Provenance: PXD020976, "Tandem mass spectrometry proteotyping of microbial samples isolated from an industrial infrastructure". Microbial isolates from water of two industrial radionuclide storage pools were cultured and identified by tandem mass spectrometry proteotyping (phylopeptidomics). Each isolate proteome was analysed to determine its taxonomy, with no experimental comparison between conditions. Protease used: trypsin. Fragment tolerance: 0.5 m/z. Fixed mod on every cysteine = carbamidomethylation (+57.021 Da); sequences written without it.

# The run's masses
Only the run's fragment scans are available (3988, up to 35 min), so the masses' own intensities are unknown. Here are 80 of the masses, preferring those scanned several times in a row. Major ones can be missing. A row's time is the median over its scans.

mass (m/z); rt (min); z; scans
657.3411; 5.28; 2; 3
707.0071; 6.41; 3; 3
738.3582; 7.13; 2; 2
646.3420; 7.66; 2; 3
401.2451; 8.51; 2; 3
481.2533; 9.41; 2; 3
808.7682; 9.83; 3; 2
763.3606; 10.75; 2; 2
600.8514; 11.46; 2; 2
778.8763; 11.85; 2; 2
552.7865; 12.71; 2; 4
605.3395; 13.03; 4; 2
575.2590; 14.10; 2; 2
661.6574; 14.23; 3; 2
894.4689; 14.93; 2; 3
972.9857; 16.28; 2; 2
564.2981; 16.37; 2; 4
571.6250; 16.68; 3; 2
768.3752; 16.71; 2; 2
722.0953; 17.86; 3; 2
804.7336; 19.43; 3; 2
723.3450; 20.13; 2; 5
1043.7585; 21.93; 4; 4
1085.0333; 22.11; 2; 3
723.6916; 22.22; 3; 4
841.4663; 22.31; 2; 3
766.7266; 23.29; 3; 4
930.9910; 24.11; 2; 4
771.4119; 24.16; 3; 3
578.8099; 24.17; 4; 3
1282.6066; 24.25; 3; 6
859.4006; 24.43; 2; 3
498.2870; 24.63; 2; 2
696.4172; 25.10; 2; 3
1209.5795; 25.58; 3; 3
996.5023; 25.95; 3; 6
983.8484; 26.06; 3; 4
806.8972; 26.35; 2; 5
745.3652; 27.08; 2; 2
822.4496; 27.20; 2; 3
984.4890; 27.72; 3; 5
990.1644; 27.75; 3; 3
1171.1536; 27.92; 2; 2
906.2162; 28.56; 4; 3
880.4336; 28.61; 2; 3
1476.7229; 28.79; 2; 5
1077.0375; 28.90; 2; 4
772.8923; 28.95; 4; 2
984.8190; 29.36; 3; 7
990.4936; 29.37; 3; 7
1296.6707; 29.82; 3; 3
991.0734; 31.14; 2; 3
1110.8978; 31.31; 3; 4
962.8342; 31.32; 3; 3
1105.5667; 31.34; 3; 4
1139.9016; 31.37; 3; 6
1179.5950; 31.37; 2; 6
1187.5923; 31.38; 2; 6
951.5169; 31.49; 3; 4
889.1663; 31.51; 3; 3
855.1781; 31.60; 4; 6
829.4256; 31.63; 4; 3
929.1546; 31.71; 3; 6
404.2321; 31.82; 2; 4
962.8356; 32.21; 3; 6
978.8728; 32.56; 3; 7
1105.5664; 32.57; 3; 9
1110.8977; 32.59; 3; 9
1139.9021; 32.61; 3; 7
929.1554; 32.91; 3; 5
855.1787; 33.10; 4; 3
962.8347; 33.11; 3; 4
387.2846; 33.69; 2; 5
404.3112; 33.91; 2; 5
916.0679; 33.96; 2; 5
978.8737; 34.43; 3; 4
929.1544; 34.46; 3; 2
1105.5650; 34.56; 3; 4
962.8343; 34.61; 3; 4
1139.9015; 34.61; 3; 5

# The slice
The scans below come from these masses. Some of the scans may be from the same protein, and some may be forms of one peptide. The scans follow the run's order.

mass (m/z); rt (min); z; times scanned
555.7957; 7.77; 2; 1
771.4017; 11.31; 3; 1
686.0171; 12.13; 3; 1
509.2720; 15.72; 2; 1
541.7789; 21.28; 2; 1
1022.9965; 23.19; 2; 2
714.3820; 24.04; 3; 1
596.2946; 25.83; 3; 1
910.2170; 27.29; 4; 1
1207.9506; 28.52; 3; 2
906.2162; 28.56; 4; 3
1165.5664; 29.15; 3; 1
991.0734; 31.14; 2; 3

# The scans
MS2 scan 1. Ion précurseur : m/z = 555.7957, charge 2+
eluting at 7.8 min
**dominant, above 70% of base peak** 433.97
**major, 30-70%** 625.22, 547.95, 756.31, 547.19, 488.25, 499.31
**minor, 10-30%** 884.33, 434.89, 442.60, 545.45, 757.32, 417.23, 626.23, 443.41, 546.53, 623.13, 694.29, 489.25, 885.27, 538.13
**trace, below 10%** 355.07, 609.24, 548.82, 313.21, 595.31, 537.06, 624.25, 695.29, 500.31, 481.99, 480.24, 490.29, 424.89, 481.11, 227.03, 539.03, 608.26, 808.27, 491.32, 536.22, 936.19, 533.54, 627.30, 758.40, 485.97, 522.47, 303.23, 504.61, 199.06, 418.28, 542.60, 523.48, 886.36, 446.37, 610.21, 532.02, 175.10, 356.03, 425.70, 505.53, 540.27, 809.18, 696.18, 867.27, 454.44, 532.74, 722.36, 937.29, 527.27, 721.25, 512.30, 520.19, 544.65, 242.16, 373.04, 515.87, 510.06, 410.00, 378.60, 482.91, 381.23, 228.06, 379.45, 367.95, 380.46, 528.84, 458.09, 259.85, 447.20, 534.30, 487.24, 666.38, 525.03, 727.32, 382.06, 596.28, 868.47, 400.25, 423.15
Top hit: ILQMHANQR
Reliability: 99%
Protein: Elongation factor G (fusA, A0A1C0XEL6, Ralstonia pickettii)
Peak identities: y1 at 175.10, a2 at 199.06, b2 at 227.03, b3 at 355.07, b3 M+1 at 356.03, y3 at 417.23, y3 M+1 at 418.28, y7++ at 442.60, y4 at 488.25, y4 M+1 at 489.25, y8++ at 499.31, p-H2O++ at 547.19, a5 at 595.31, y5-NH3 at 608.26, b5 at 623.13, b5 M+1 at 624.25, y5 at 625.22, y5 M+1 at 626.23, b6 at 694.29, b6 M+1 at 695.29, y6 at 756.31, y6 M+1 at 757.32, b7 at 808.27, b7 M+1 at 809.18, y7-NH3 at 867.27, y7-NH3 M+1 at 868.47, y7 at 884.33, y7 M+1 at 885.27

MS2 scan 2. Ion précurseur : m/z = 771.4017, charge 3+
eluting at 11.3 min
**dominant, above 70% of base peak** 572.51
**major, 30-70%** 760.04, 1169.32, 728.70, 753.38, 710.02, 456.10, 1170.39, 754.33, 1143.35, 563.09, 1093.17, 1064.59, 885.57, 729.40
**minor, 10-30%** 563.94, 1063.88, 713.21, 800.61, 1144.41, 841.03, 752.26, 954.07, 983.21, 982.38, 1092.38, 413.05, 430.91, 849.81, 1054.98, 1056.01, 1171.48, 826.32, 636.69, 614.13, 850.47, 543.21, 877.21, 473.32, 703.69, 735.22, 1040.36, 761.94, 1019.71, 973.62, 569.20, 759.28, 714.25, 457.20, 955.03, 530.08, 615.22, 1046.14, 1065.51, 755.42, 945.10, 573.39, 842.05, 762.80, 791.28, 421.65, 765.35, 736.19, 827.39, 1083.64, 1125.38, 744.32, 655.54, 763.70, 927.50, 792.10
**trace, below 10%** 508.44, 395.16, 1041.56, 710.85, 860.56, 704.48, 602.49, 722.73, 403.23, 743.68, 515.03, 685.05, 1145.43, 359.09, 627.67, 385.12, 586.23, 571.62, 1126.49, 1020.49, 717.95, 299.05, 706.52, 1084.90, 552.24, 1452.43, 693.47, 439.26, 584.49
Top hit: GQYGHAVITLEPADEEAKKAGK
Reliability: 99%
Protein: Elongation factor G (fusA, A0A1C0XEL6, Ralstonia pickettii)
Peak identities: y4-H2O at 385.12, y4 at 403.23, b5 at 543.21, y11++ at 572.51, a6 at 586.23, b6 at 614.13, y12-H2O++ at 627.67, y12++ at 636.69, y13++ at 693.47, b7 or y7-H2O at 713.21, b14-H2O++ at 717.95, y14++ at 743.68, p-H2O+++ at 765.35, b15++ or y15-H2O++ at 791.28, y15++ at 800.61, b8 at 826.32, b8 M+1 at 827.39, y16++ at 849.81, y17++ at 885.57, y18++ at 954.07, y19++ at 982.38, b19++ at 1019.71, b10 at 1040.36, b20++ or y20-H2O++ at 1054.98, y20++ at 1063.88, b21++ at 1083.64, y11 at 1143.35, y11 M+1 at 1144.41, b11 at 1169.32, b11 M+1 at 1170.39, b14 at 1452.43

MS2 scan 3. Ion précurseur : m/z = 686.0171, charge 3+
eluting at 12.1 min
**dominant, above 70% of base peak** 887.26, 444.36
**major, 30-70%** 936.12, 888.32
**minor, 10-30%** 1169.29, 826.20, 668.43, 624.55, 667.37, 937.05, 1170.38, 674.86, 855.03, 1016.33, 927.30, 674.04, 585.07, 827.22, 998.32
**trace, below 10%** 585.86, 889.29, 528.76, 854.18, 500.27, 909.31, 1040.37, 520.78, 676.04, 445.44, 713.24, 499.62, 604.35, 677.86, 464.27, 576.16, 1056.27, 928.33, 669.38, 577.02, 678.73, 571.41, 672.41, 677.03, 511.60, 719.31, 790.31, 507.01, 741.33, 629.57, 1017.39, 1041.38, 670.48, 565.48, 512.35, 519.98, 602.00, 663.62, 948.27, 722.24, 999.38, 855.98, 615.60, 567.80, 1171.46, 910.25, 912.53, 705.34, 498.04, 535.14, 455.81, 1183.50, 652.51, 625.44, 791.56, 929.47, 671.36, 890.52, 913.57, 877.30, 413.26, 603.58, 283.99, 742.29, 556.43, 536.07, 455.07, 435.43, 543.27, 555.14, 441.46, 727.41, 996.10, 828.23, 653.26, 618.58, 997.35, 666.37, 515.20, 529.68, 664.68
Against scan 2, the neutral mass is about 256.15 Da lighter. The peaks in common include scan 2's b8, b10 and b11. Shifted by that mass, divided by the ion's charge: scan 2's y11 to 887.26 (y8 here), y11++ to 444.36 (y8++ here), y19++ to 854.18 (y16++ here), y20++ to 936.12 (y17++ here).
Top hit: GQYGHAVITLEPADEEAKK
Reliability: 99%
Protein: Elongation factor G (fusA, A0A1C0XEL6, Ralstonia pickettii)
Peak identities: y8++ at 444.36, b10++ at 520.78, b11++ at 585.07, y17+++ or b12-H2O++ at 624.55, y7 at 790.31, b8 at 826.20, b8 M+1 at 827.22, y16++ at 854.18, y8 at 887.26, y8 M+1 at 888.32, b9-H2O at 909.31, b9 at 927.30, b9 M+1 at 928.33, y17++ at 936.12, y9-H2O at 998.32, y9-H2O M+1 at 999.38, y9 at 1016.33, y9 M+1 at 1017.39, b10 at 1040.37, b10 M+1 at 1041.38, b11 at 1169.29, b11 M+1 at 1170.38

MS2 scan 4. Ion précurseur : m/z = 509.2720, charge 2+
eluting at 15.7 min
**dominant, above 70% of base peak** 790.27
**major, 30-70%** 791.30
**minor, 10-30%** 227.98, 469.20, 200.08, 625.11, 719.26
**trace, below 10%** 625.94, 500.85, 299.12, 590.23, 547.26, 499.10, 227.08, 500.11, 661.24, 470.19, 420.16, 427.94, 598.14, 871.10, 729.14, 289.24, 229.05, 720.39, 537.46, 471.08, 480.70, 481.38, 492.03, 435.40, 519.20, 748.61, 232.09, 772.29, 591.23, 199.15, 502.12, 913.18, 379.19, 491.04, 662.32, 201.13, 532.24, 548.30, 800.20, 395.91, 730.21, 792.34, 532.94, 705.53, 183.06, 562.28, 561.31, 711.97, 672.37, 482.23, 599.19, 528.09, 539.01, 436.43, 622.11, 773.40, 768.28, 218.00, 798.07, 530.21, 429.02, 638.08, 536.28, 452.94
Top hit: NIAEAVMAAK
Reliability: 99%
Protein: Elongation factor G (fusA, A0A1C0XEL6, Ralstonia pickettii)
Peak identities: a2 or y2-H2O at 200.08, b2 at 227.98, y3 at 289.24, b3 at 299.12, y4 at 420.16, b4 at 427.94, b4 M+1 at 429.02, b5 at 499.10, y5 at 519.20, y6 at 590.23, y6 M+1 at 591.23, b6 at 598.14, b6 M+1 at 599.19, y7 at 719.26, y7 M+1 at 720.39, b7 at 729.14, b7 M+1 at 730.21, y8 at 790.27, y8 M+1 at 791.30, b9 at 871.10

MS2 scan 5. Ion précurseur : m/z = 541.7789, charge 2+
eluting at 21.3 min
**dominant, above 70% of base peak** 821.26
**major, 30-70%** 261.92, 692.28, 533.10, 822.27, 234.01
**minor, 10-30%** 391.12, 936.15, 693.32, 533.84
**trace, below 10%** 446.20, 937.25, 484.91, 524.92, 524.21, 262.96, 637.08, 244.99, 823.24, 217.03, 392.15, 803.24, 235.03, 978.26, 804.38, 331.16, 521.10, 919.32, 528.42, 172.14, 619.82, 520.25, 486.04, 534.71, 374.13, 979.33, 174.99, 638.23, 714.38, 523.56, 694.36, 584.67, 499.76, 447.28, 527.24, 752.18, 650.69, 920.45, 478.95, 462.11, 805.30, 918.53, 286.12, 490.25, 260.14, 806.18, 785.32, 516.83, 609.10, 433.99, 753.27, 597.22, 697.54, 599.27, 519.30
Top hit: NFEFVDAIK
Reliability: 99%
Protein: Elongation factor G (fusA, A0A1C0XEL6, Ralstonia pickettii)
Peak identities: a2 at 234.01, b2-NH3 at 244.99, b2 at 261.92, y3 at 331.16, b3-NH3 at 374.13, b3 at 391.12, b3 M+1 at 392.15, y4 at 446.20, y4 M+1 at 447.28, y8++ at 484.91, b4-H2O at 520.25, b4-NH3 at 521.10, p-H2O++ at 533.10, b5 at 637.08, b5 M+1 at 638.23, y6 at 692.28, y6 M+1 at 693.32, y7-H2O at 803.24, y7 at 821.26, y7 M+1 at 822.27, b8-NH3 at 919.32, b8-NH3 M+1 at 920.45, b8 at 936.15, b8 M+1 at 937.25

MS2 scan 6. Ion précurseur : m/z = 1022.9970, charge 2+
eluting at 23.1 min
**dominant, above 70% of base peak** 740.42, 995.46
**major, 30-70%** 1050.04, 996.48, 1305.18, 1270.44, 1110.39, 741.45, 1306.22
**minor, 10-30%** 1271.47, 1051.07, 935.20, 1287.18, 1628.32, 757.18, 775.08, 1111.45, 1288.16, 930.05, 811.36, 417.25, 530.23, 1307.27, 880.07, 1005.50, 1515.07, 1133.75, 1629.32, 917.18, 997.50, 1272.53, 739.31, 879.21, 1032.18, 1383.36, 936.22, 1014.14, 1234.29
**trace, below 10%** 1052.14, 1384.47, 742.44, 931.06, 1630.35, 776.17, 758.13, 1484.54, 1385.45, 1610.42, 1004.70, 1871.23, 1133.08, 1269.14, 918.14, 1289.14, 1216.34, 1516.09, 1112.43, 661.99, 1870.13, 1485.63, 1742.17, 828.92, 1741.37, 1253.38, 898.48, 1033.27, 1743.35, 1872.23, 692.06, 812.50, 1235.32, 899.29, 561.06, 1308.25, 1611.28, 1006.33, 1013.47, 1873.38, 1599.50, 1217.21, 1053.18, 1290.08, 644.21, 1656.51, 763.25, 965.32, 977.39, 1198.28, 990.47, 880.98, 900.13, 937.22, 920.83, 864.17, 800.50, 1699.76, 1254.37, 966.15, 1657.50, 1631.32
Top hit: DATTGDTLCDPSAPIILER
Reliability: 99%
Protein: Elongation factor G (fusA, A0A1C0XEL6, Ralstonia pickettii)
Peak identities: y3 at 417.25, y4 at 530.23, b6 at 561.06, b7-H2O at 644.21, b7 at 661.99, y6 at 740.42, y6 M+1 at 741.45, b8-H2O at 757.18, b8-H2O M+1 at 758.13, b8 at 775.08, b8 M+1 at 776.17, y7 at 811.36, y7 M+1 at 812.50, y15++ at 828.92, y16++ at 879.21, y8 at 898.48, b9-H2O at 917.18, b9-H2O M+1 at 918.14, y17++ at 930.05, b9 at 935.20, b9 M+1 at 936.22, y18++ at 965.32, y9-H2O at 977.39, y9 at 995.46, y9 M+1 at 996.48, p-H2O++ at 1014.14, b10-H2O at 1032.18, b10-H2O M+1 at 1033.27, b10 at 1050.04, b10 M+1 at 1051.07, y10 at 1110.39, y10 M+1 at 1111.45, b12-H2O at 1216.34, b12-H2O M+1 at 1217.21, b12 at 1234.29, b12 M+1 at 1235.32, y11-NH3 at 1253.38, y11-NH3 M+1 at 1254.37, y11 at 1270.44, y11 M+1 at 1271.47, b13 at 1305.18, b13 M+1 at 1306.22, y12 at 1383.36, y13 at 1484.54, y13 M+1 at 1485.63, y14 at 1599.50, b16-H2O at 1610.42, b16-H2O M+1 at 1611.28, y15 at 1656.51, y15 M+1 at 1657.50

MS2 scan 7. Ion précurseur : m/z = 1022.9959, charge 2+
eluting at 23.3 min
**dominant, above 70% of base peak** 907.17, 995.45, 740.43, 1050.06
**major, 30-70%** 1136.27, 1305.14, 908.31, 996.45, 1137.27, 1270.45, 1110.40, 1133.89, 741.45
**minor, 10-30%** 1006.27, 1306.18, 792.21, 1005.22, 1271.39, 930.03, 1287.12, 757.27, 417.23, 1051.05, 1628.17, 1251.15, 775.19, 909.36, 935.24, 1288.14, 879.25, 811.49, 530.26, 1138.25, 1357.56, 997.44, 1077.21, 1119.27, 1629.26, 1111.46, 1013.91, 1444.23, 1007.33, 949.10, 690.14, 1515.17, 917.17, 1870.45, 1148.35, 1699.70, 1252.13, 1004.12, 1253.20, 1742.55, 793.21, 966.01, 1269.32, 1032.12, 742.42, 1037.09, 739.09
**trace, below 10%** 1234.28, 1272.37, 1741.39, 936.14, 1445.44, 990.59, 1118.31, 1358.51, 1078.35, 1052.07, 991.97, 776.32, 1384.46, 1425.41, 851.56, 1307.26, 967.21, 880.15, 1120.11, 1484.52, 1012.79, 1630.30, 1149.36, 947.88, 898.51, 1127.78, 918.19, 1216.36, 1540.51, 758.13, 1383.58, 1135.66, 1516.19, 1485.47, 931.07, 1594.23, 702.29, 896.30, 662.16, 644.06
The same precursor as scan 6 and at about the same time. Recurring here: that scan's y8, y9, y10, y11, y12, y13, y16++ and y17++.
Top hit: DATTGDTLCDPSAPIILER
Reliability: 99%
Protein: Elongation factor G (fusA, A0A1C0XEL6, Ralstonia pickettii)
Peak identities: y3 at 417.23, y4 at 530.26, b7-H2O at 644.06, b7 at 662.16, y6 at 740.43, y6 M+1 at 741.45, b8-H2O at 757.27, b8-H2O M+1 at 758.13, b8 at 775.19, b8 M+1 at 776.32, y7 at 811.49, y16++ at 879.25, y8 at 898.51, b9-H2O at 917.17, b9-H2O M+1 at 918.19, y17++ at 930.03, b9 at 935.24, b9 M+1 at 936.14, y9 at 995.45, y9 M+1 at 996.45, p-H2O++ at 1013.91, b10-H2O at 1032.12, b10 at 1050.06, b10 M+1 at 1051.05, y10 at 1110.40, y10 M+1 at 1111.46, b12-H2O at 1216.36, b12 at 1234.28, y11 at 1270.45, y11 M+1 at 1271.39, b13 at 1305.14, b13 M+1 at 1306.18, y12 at 1383.58, b14-H2O at 1384.46, y13 at 1484.52, y13 M+1 at 1485.47

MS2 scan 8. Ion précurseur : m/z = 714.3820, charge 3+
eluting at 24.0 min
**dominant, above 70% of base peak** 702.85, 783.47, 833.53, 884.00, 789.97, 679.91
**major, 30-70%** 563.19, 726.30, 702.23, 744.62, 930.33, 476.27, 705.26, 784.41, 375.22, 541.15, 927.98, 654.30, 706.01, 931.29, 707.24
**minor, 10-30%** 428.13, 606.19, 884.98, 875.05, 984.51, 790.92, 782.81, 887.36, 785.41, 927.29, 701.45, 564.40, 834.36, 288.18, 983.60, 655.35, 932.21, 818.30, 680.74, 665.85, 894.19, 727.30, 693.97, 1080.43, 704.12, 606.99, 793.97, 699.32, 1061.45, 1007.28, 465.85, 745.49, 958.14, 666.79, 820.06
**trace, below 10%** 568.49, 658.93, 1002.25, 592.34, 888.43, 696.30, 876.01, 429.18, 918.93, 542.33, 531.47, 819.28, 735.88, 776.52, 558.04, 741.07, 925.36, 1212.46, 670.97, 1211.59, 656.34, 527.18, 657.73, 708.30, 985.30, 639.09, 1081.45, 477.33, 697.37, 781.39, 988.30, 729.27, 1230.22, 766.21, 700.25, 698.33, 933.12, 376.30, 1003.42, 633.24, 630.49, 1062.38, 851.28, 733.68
Top hit: IIKAEVPLSEMFGYSTSLR
Reliability: 99%
Protein: Elongation factor G (fusA, A0A1C0XEL6, Ralstonia pickettii)
Peak identities: y2 at 288.18, y3 at 375.22, y8++ at 465.85, y4 or b9++ at 476.27, y9++ at 531.47, b10++ at 541.15, y5 at 563.19, b11++ at 606.19, b6 at 654.30, b6 M+1 at 655.35, b12++ at 679.91, y6 at 726.30, y6 M+1 at 727.30, y13++ at 744.62, y7-NH3 at 766.21, y7 at 783.47, y7 M+1 at 784.41, b14++ at 789.97, y14++ at 793.97, b15++ at 833.53, b16-H2O++ at 875.05, b16++ at 884.00, y16++ at 894.19, y8 at 930.33, y8 M+1 at 931.29, y17++ at 958.14, y9 at 1061.45, y9 M+1 at 1062.38, b10 at 1080.43, b10 M+1 at 1081.45, b11 at 1211.59

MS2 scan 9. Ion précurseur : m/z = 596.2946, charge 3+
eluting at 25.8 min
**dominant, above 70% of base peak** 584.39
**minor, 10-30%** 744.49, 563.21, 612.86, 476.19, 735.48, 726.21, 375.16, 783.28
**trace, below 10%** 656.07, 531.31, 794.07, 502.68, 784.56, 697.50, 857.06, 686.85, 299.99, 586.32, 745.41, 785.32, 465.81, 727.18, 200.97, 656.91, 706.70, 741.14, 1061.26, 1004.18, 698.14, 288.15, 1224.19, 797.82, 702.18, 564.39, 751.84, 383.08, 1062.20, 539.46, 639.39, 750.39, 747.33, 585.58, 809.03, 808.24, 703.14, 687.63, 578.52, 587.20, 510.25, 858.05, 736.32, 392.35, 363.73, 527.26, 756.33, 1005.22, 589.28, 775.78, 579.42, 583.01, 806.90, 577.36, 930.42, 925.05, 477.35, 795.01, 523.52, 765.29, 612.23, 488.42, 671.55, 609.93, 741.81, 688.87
Compared with scan 8, the neutral mass is about 354.26 Da lighter. The peaks in common include that scan's y2, y3, y5, y7, y8++, y13++ and y14++. Shifted by that mass, divided by the ion's charge: that scan's b6 to 299.99 (b3 here), b12++ to 502.68 (b9++ here), b14++ to 612.86 (b11++ here), b15++ to 656.07 (b12++ here), b16++ to 706.70 (b13++ here).
Top hit: AEVPLSEMFGYSTSLR
Reliability: 99%
Protein: Elongation factor G (fusA, A0A1C0XEL6, Ralstonia pickettii)
Peak identities: b2 at 200.97, y2 at 288.15, b3 at 299.99, y3 at 375.16, y8++ at 465.81, y4 at 476.19, y4 M+1 at 477.35, b9++ at 502.68, b5 at 510.25, y9++ or b10++ at 531.31, y5 at 563.21, y5 M+1 at 564.39, b11++ at 612.86, y11++ at 639.39, b12++ at 656.07, b13++ at 706.70, b7 or y6 at 726.21, y13-H2O++ at 735.48, y13++ at 744.49, b14++ at 750.39, y7 at 783.28, y14++ at 794.07, b15-H2O++ at 797.82

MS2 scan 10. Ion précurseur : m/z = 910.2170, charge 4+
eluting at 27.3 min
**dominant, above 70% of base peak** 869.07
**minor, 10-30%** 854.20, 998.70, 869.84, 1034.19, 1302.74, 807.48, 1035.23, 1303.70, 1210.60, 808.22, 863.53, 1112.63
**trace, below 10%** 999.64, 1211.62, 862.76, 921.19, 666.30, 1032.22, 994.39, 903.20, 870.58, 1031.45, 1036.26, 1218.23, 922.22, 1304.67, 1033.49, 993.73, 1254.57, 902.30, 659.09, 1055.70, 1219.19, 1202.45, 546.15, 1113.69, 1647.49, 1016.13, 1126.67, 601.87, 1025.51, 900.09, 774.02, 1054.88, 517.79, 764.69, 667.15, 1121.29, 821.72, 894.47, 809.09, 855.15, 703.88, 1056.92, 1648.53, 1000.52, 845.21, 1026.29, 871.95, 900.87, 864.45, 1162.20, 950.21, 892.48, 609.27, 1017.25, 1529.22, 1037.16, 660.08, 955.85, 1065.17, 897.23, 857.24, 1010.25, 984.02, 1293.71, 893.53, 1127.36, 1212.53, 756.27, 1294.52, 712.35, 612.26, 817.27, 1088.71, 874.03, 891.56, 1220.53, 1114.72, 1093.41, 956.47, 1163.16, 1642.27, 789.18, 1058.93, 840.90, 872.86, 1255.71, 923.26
Top hit: M(ox)LDAVIDFLPSPVDIPPVQGIDENDEEKKLER
Reliability: 90%
Protein: Elongation factor G (fusA, A0A1C0XEL6, Ralstonia pickettii)
Peak identities: b5 at 546.15, b6 at 659.09, b6 M+1 at 660.08, b7 at 774.02, y21+++ at 807.48, y23-H2O+++ at 862.76, y23+++ at 869.07, b8-H2O at 903.20, b8 at 921.19, b8 M+1 at 922.22, y17++ at 998.70, b9 at 1034.19, b9 M+1 at 1035.23, y18++ at 1054.88, y19++ at 1112.63, y21++ at 1210.60, b11 at 1218.23, b11 M+1 at 1219.19, y23++ at 1302.74

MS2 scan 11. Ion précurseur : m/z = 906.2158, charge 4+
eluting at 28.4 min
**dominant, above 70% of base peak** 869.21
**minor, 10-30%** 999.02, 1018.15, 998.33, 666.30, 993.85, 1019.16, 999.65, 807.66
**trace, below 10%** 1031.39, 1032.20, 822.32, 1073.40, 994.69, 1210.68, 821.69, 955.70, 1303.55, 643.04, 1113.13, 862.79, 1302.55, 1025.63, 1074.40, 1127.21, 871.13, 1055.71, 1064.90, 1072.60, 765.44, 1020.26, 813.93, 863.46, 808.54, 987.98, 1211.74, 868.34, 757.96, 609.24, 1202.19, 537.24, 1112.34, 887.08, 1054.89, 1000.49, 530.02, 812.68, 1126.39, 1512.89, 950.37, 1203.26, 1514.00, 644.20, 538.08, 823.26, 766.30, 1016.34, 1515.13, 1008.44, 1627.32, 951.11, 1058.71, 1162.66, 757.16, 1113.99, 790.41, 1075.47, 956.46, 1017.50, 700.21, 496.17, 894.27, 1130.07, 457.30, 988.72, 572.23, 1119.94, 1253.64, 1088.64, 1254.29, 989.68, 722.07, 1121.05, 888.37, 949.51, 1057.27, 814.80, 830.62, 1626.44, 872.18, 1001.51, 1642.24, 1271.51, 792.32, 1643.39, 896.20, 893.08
Compared with scan 10, this peptide measures about 16.00 Da lighter. Shared peaks include scan 10's y17++, y21++, y21+++, y23++ and y23+++.
Top hit: MLDAVIDFLPSPVDIPPVQGIDENDEEKKLER
Reliability: 90%
Protein: Elongation factor G (fusA, A0A1C0XEL6, Ralstonia pickettii)
Peak identities: y17+++ at 666.30, y21+++ at 807.66, y23+++ at 869.21, y25+++ at 955.70, y26+++ at 993.85, y17++ at 998.33, y21++ at 1210.68, y23++ at 1302.55

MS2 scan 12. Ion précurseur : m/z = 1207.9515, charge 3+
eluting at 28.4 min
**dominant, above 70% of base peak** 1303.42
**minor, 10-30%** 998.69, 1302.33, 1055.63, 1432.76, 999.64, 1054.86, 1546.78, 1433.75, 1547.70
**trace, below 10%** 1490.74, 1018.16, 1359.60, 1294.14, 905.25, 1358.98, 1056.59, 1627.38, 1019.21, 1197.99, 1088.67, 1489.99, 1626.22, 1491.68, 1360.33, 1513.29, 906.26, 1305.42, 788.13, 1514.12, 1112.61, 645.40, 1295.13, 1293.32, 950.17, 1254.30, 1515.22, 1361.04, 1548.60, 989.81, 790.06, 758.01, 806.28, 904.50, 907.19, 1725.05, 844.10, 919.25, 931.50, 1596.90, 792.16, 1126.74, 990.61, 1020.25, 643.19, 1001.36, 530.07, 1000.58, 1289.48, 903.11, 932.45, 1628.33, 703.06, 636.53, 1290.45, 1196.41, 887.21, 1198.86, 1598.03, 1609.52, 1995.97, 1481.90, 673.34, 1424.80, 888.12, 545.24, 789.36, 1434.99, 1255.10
Against scan 10, the neutral mass is about 16.01 Da lighter. Recurring here: scan 10's y17++, y18++, y19++ and y23++. Shifted by that mass: that scan's b8 to 905.25.
Top hit: MLDAVIDFLPSPVDIPPVQGIDENDEEKKLER
Reliability: 99%
Protein: Elongation factor G (fusA, A0A1C0XEL6, Ralstonia pickettii)
Peak identities: y10++ at 645.40, y13++ at 788.13, b8 at 905.25, b8 M+1 at 906.26, y16++ at 950.17, y17++ at 998.69, y18++ at 1054.86, y19++ at 1112.61, y22++ at 1254.30, y23++ at 1302.33, y24++ at 1359.60, y25++ at 1432.76, y26++ at 1490.74, y27++ at 1546.78

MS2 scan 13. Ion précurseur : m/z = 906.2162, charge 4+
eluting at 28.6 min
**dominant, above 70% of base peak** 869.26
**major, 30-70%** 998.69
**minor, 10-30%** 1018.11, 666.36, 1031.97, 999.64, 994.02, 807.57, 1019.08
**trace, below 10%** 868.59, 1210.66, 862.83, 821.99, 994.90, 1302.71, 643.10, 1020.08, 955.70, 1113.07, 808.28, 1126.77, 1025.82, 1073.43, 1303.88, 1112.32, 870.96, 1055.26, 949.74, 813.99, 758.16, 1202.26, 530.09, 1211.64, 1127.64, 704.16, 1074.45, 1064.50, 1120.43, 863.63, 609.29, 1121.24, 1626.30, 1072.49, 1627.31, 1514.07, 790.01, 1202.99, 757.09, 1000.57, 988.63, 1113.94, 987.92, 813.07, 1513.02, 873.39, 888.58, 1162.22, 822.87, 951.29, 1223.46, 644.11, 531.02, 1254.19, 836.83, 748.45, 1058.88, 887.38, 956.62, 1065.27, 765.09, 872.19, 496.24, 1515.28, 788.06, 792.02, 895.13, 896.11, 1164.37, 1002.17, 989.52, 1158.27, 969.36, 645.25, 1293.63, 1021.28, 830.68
Same precursor as scan 11 and at about the same time. Shared peaks include scan 11's y17++, y17+++, y21++, y21+++, y23++, y23+++, y25+++ and y26+++.
Top hit: MLDAVIDFLPSPVDIPPVQGIDENDEEKKLER
Reliability: 99%
Protein: Elongation factor G (fusA, A0A1C0XEL6, Ralstonia pickettii)
Peak identities: b5 at 530.09, b5 M+1 at 531.02, y17+++ at 666.36, y21+++ at 807.57, y23+++ at 869.26, y25+++ at 955.70, y26+++ at 994.02, y17++ at 998.69, y27+++ at 1031.97, y18++ at 1055.26, y30+++ at 1126.77, y21++ at 1210.66, y23++ at 1302.71

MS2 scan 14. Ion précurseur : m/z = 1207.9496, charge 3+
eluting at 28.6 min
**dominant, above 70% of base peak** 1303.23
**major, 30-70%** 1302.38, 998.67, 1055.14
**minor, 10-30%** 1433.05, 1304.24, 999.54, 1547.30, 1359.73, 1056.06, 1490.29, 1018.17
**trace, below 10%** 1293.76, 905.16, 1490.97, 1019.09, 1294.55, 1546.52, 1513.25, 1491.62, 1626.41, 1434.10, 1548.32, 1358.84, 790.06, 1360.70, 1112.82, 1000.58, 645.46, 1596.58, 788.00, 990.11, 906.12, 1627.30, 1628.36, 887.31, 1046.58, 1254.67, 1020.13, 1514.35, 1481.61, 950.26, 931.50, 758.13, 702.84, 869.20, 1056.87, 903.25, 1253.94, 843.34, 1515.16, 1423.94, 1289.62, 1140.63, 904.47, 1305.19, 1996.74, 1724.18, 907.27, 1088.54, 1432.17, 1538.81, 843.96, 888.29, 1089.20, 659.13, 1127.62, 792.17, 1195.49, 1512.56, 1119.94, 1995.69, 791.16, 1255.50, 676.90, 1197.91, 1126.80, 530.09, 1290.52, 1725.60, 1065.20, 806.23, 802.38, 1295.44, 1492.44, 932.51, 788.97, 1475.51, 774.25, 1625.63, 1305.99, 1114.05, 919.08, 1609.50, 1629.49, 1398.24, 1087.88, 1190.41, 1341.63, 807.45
Same precursor as scan 12 and at about the same time. The peaks in common include scan 12's b8, y17++, y18++, y22++, y23++, y25++, y26++ and y27++.
Top hit: MLDAVIDFLPSPVDIPPVQGIDENDEEKKLER
Reliability: 99%
Protein: Elongation factor G (fusA, A0A1C0XEL6, Ralstonia pickettii)
Peak identities: y11++ at 702.84, b7 at 758.13, b8-H2O at 887.31, b8-H2O M+1 at 888.29, b8 at 905.16, b8 M+1 at 906.12, y17++ at 998.67, b9 at 1018.17, b9 M+1 at 1019.09, y18++ at 1055.14, y22++ at 1253.94, y23-H2O++ or y23-NH3++ at 1293.76, y23++ at 1302.38, y24++ at 1358.84, y25++ at 1433.05, y26++ at 1490.29, y27++ at 1546.52, b15 at 1626.41, b15 M+1 at 1627.30

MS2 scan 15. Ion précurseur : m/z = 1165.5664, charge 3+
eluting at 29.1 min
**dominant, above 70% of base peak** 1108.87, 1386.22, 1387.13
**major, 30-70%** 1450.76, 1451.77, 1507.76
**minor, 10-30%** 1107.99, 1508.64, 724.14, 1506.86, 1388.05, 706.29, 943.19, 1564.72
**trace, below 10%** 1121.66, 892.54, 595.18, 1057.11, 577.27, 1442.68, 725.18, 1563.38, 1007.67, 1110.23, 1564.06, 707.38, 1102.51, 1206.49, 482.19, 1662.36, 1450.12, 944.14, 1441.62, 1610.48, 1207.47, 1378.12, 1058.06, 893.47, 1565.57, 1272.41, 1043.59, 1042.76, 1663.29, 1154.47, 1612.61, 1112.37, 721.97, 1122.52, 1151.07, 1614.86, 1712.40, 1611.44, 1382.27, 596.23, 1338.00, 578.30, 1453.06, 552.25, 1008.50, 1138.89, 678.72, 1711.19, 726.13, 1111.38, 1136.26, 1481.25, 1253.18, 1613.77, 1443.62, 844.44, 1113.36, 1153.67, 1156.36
Top hit: ATPVLLEPMMAVEVETPEDYTGTVMGDLSSRR
Reliability: 99%
Protein: Elongation factor G (fusA, A0A1C0XEL6, Ralstonia pickettii)
Peak identities: b5 at 482.19, b6-H2O at 577.27, b6-H2O M+1 at 578.30, b7-H2O at 706.29, b7-H2O M+1 at 707.38, b7 at 724.14, b7 M+1 at 725.18, y16++ at 892.54, y17++ at 943.19, y18++ at 1007.67, y19++ at 1057.11, b20++ at 1108.87, b11 at 1154.47, y22++ at 1206.49, y25++ at 1386.22, y26-H2O++ at 1441.62, y13 at 1442.68, y13 M+1 at 1443.62, y26++ at 1450.76, y27++ at 1506.86

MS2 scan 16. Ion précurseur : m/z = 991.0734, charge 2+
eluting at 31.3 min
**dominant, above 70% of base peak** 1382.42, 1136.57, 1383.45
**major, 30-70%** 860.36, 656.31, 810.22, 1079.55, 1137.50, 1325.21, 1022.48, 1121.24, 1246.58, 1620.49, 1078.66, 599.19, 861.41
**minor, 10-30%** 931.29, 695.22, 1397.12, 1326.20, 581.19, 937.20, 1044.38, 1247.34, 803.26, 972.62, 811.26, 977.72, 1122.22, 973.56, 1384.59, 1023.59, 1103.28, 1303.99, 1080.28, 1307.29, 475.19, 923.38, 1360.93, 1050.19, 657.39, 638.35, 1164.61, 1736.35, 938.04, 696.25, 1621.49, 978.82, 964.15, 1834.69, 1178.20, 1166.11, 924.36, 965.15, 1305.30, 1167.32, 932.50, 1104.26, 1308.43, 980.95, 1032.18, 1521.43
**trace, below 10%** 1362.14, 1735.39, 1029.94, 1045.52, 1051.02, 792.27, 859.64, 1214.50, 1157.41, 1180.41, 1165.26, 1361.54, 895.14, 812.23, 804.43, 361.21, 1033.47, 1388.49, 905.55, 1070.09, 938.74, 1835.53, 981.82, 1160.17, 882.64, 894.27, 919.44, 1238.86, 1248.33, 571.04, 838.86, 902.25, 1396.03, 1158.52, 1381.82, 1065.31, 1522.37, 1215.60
Top hit: GIVDTLPAGILAGFPVVDVK
Reliability: 99%
Protein: Elongation factor G (fusA, A0A1C0XEL6, Ralstonia pickettii)
Peak identities: y3 at 361.21, a6 at 571.04, b6-H2O at 581.19, b6 at 599.19, y6 at 656.31, y6 M+1 at 657.39, y7 at 803.26, y7 M+1 at 804.43, y8 at 860.36, y8 M+1 at 861.41, b10-H2O at 919.44, y9 at 931.29, b10 at 937.20, b10 M+1 at 938.04, b11-NH3 at 1033.47, y10 at 1044.38, y10 M+1 at 1045.52, b12 at 1121.24, b12 M+1 at 1122.22, y11 at 1157.41, y11 M+1 at 1158.52, y12 at 1214.50, y12 M+1 at 1215.60, y14 at 1382.42, y14 M+1 at 1383.45, b17 at 1620.49, b17 M+1 at 1621.49, b19 at 1834.69, b19 M+1 at 1835.53

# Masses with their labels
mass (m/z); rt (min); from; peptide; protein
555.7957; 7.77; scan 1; ILQMHANQR; fusA
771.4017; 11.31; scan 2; GQYGHAVITLEPADEEAKKAGK; fusA
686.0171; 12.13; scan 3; GQYGHAVITLEPADEEAKK; fusA
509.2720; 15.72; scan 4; NIAEAVMAAK; fusA
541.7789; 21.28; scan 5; NFEFVDAIK; fusA
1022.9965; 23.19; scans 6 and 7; DATTGDTLCDPSAPIILER; fusA
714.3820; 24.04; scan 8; IIKAEVPLSEMFGYSTSLR; fusA
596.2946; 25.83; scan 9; AEVPLSEMFGYSTSLR; fusA
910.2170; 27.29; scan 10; M(ox)LDAVIDFLPSPVDIPPVQGIDENDEEKKLER; fusA
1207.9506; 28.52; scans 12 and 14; MLDAVIDFLPSPVDIPPVQGIDENDEEKKLER; fusA
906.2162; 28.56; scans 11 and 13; MLDAVIDFLPSPVDIPPVQGIDENDEEKKLER; fusA
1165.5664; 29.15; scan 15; ATPVLLEPMMAVEVETPEDYTGTVMGDLSSRR; fusA
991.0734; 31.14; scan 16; GIVDTLPAGILAGFPVVDVK; fusA

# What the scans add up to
- Scans 1, 2, 3, 4, 5, 6, 7, 8, 9, 10, 11, 12, 13, 14, 15 and 16: 11 peptides of Elongation factor G (fusA, A0A1C0XEL6, Ralstonia pickettii). These scans cover residues 278-309, 363-371, 390-408, 513-543, 558-577, 610-641, 656-674 and 696-705 of its 708 residues.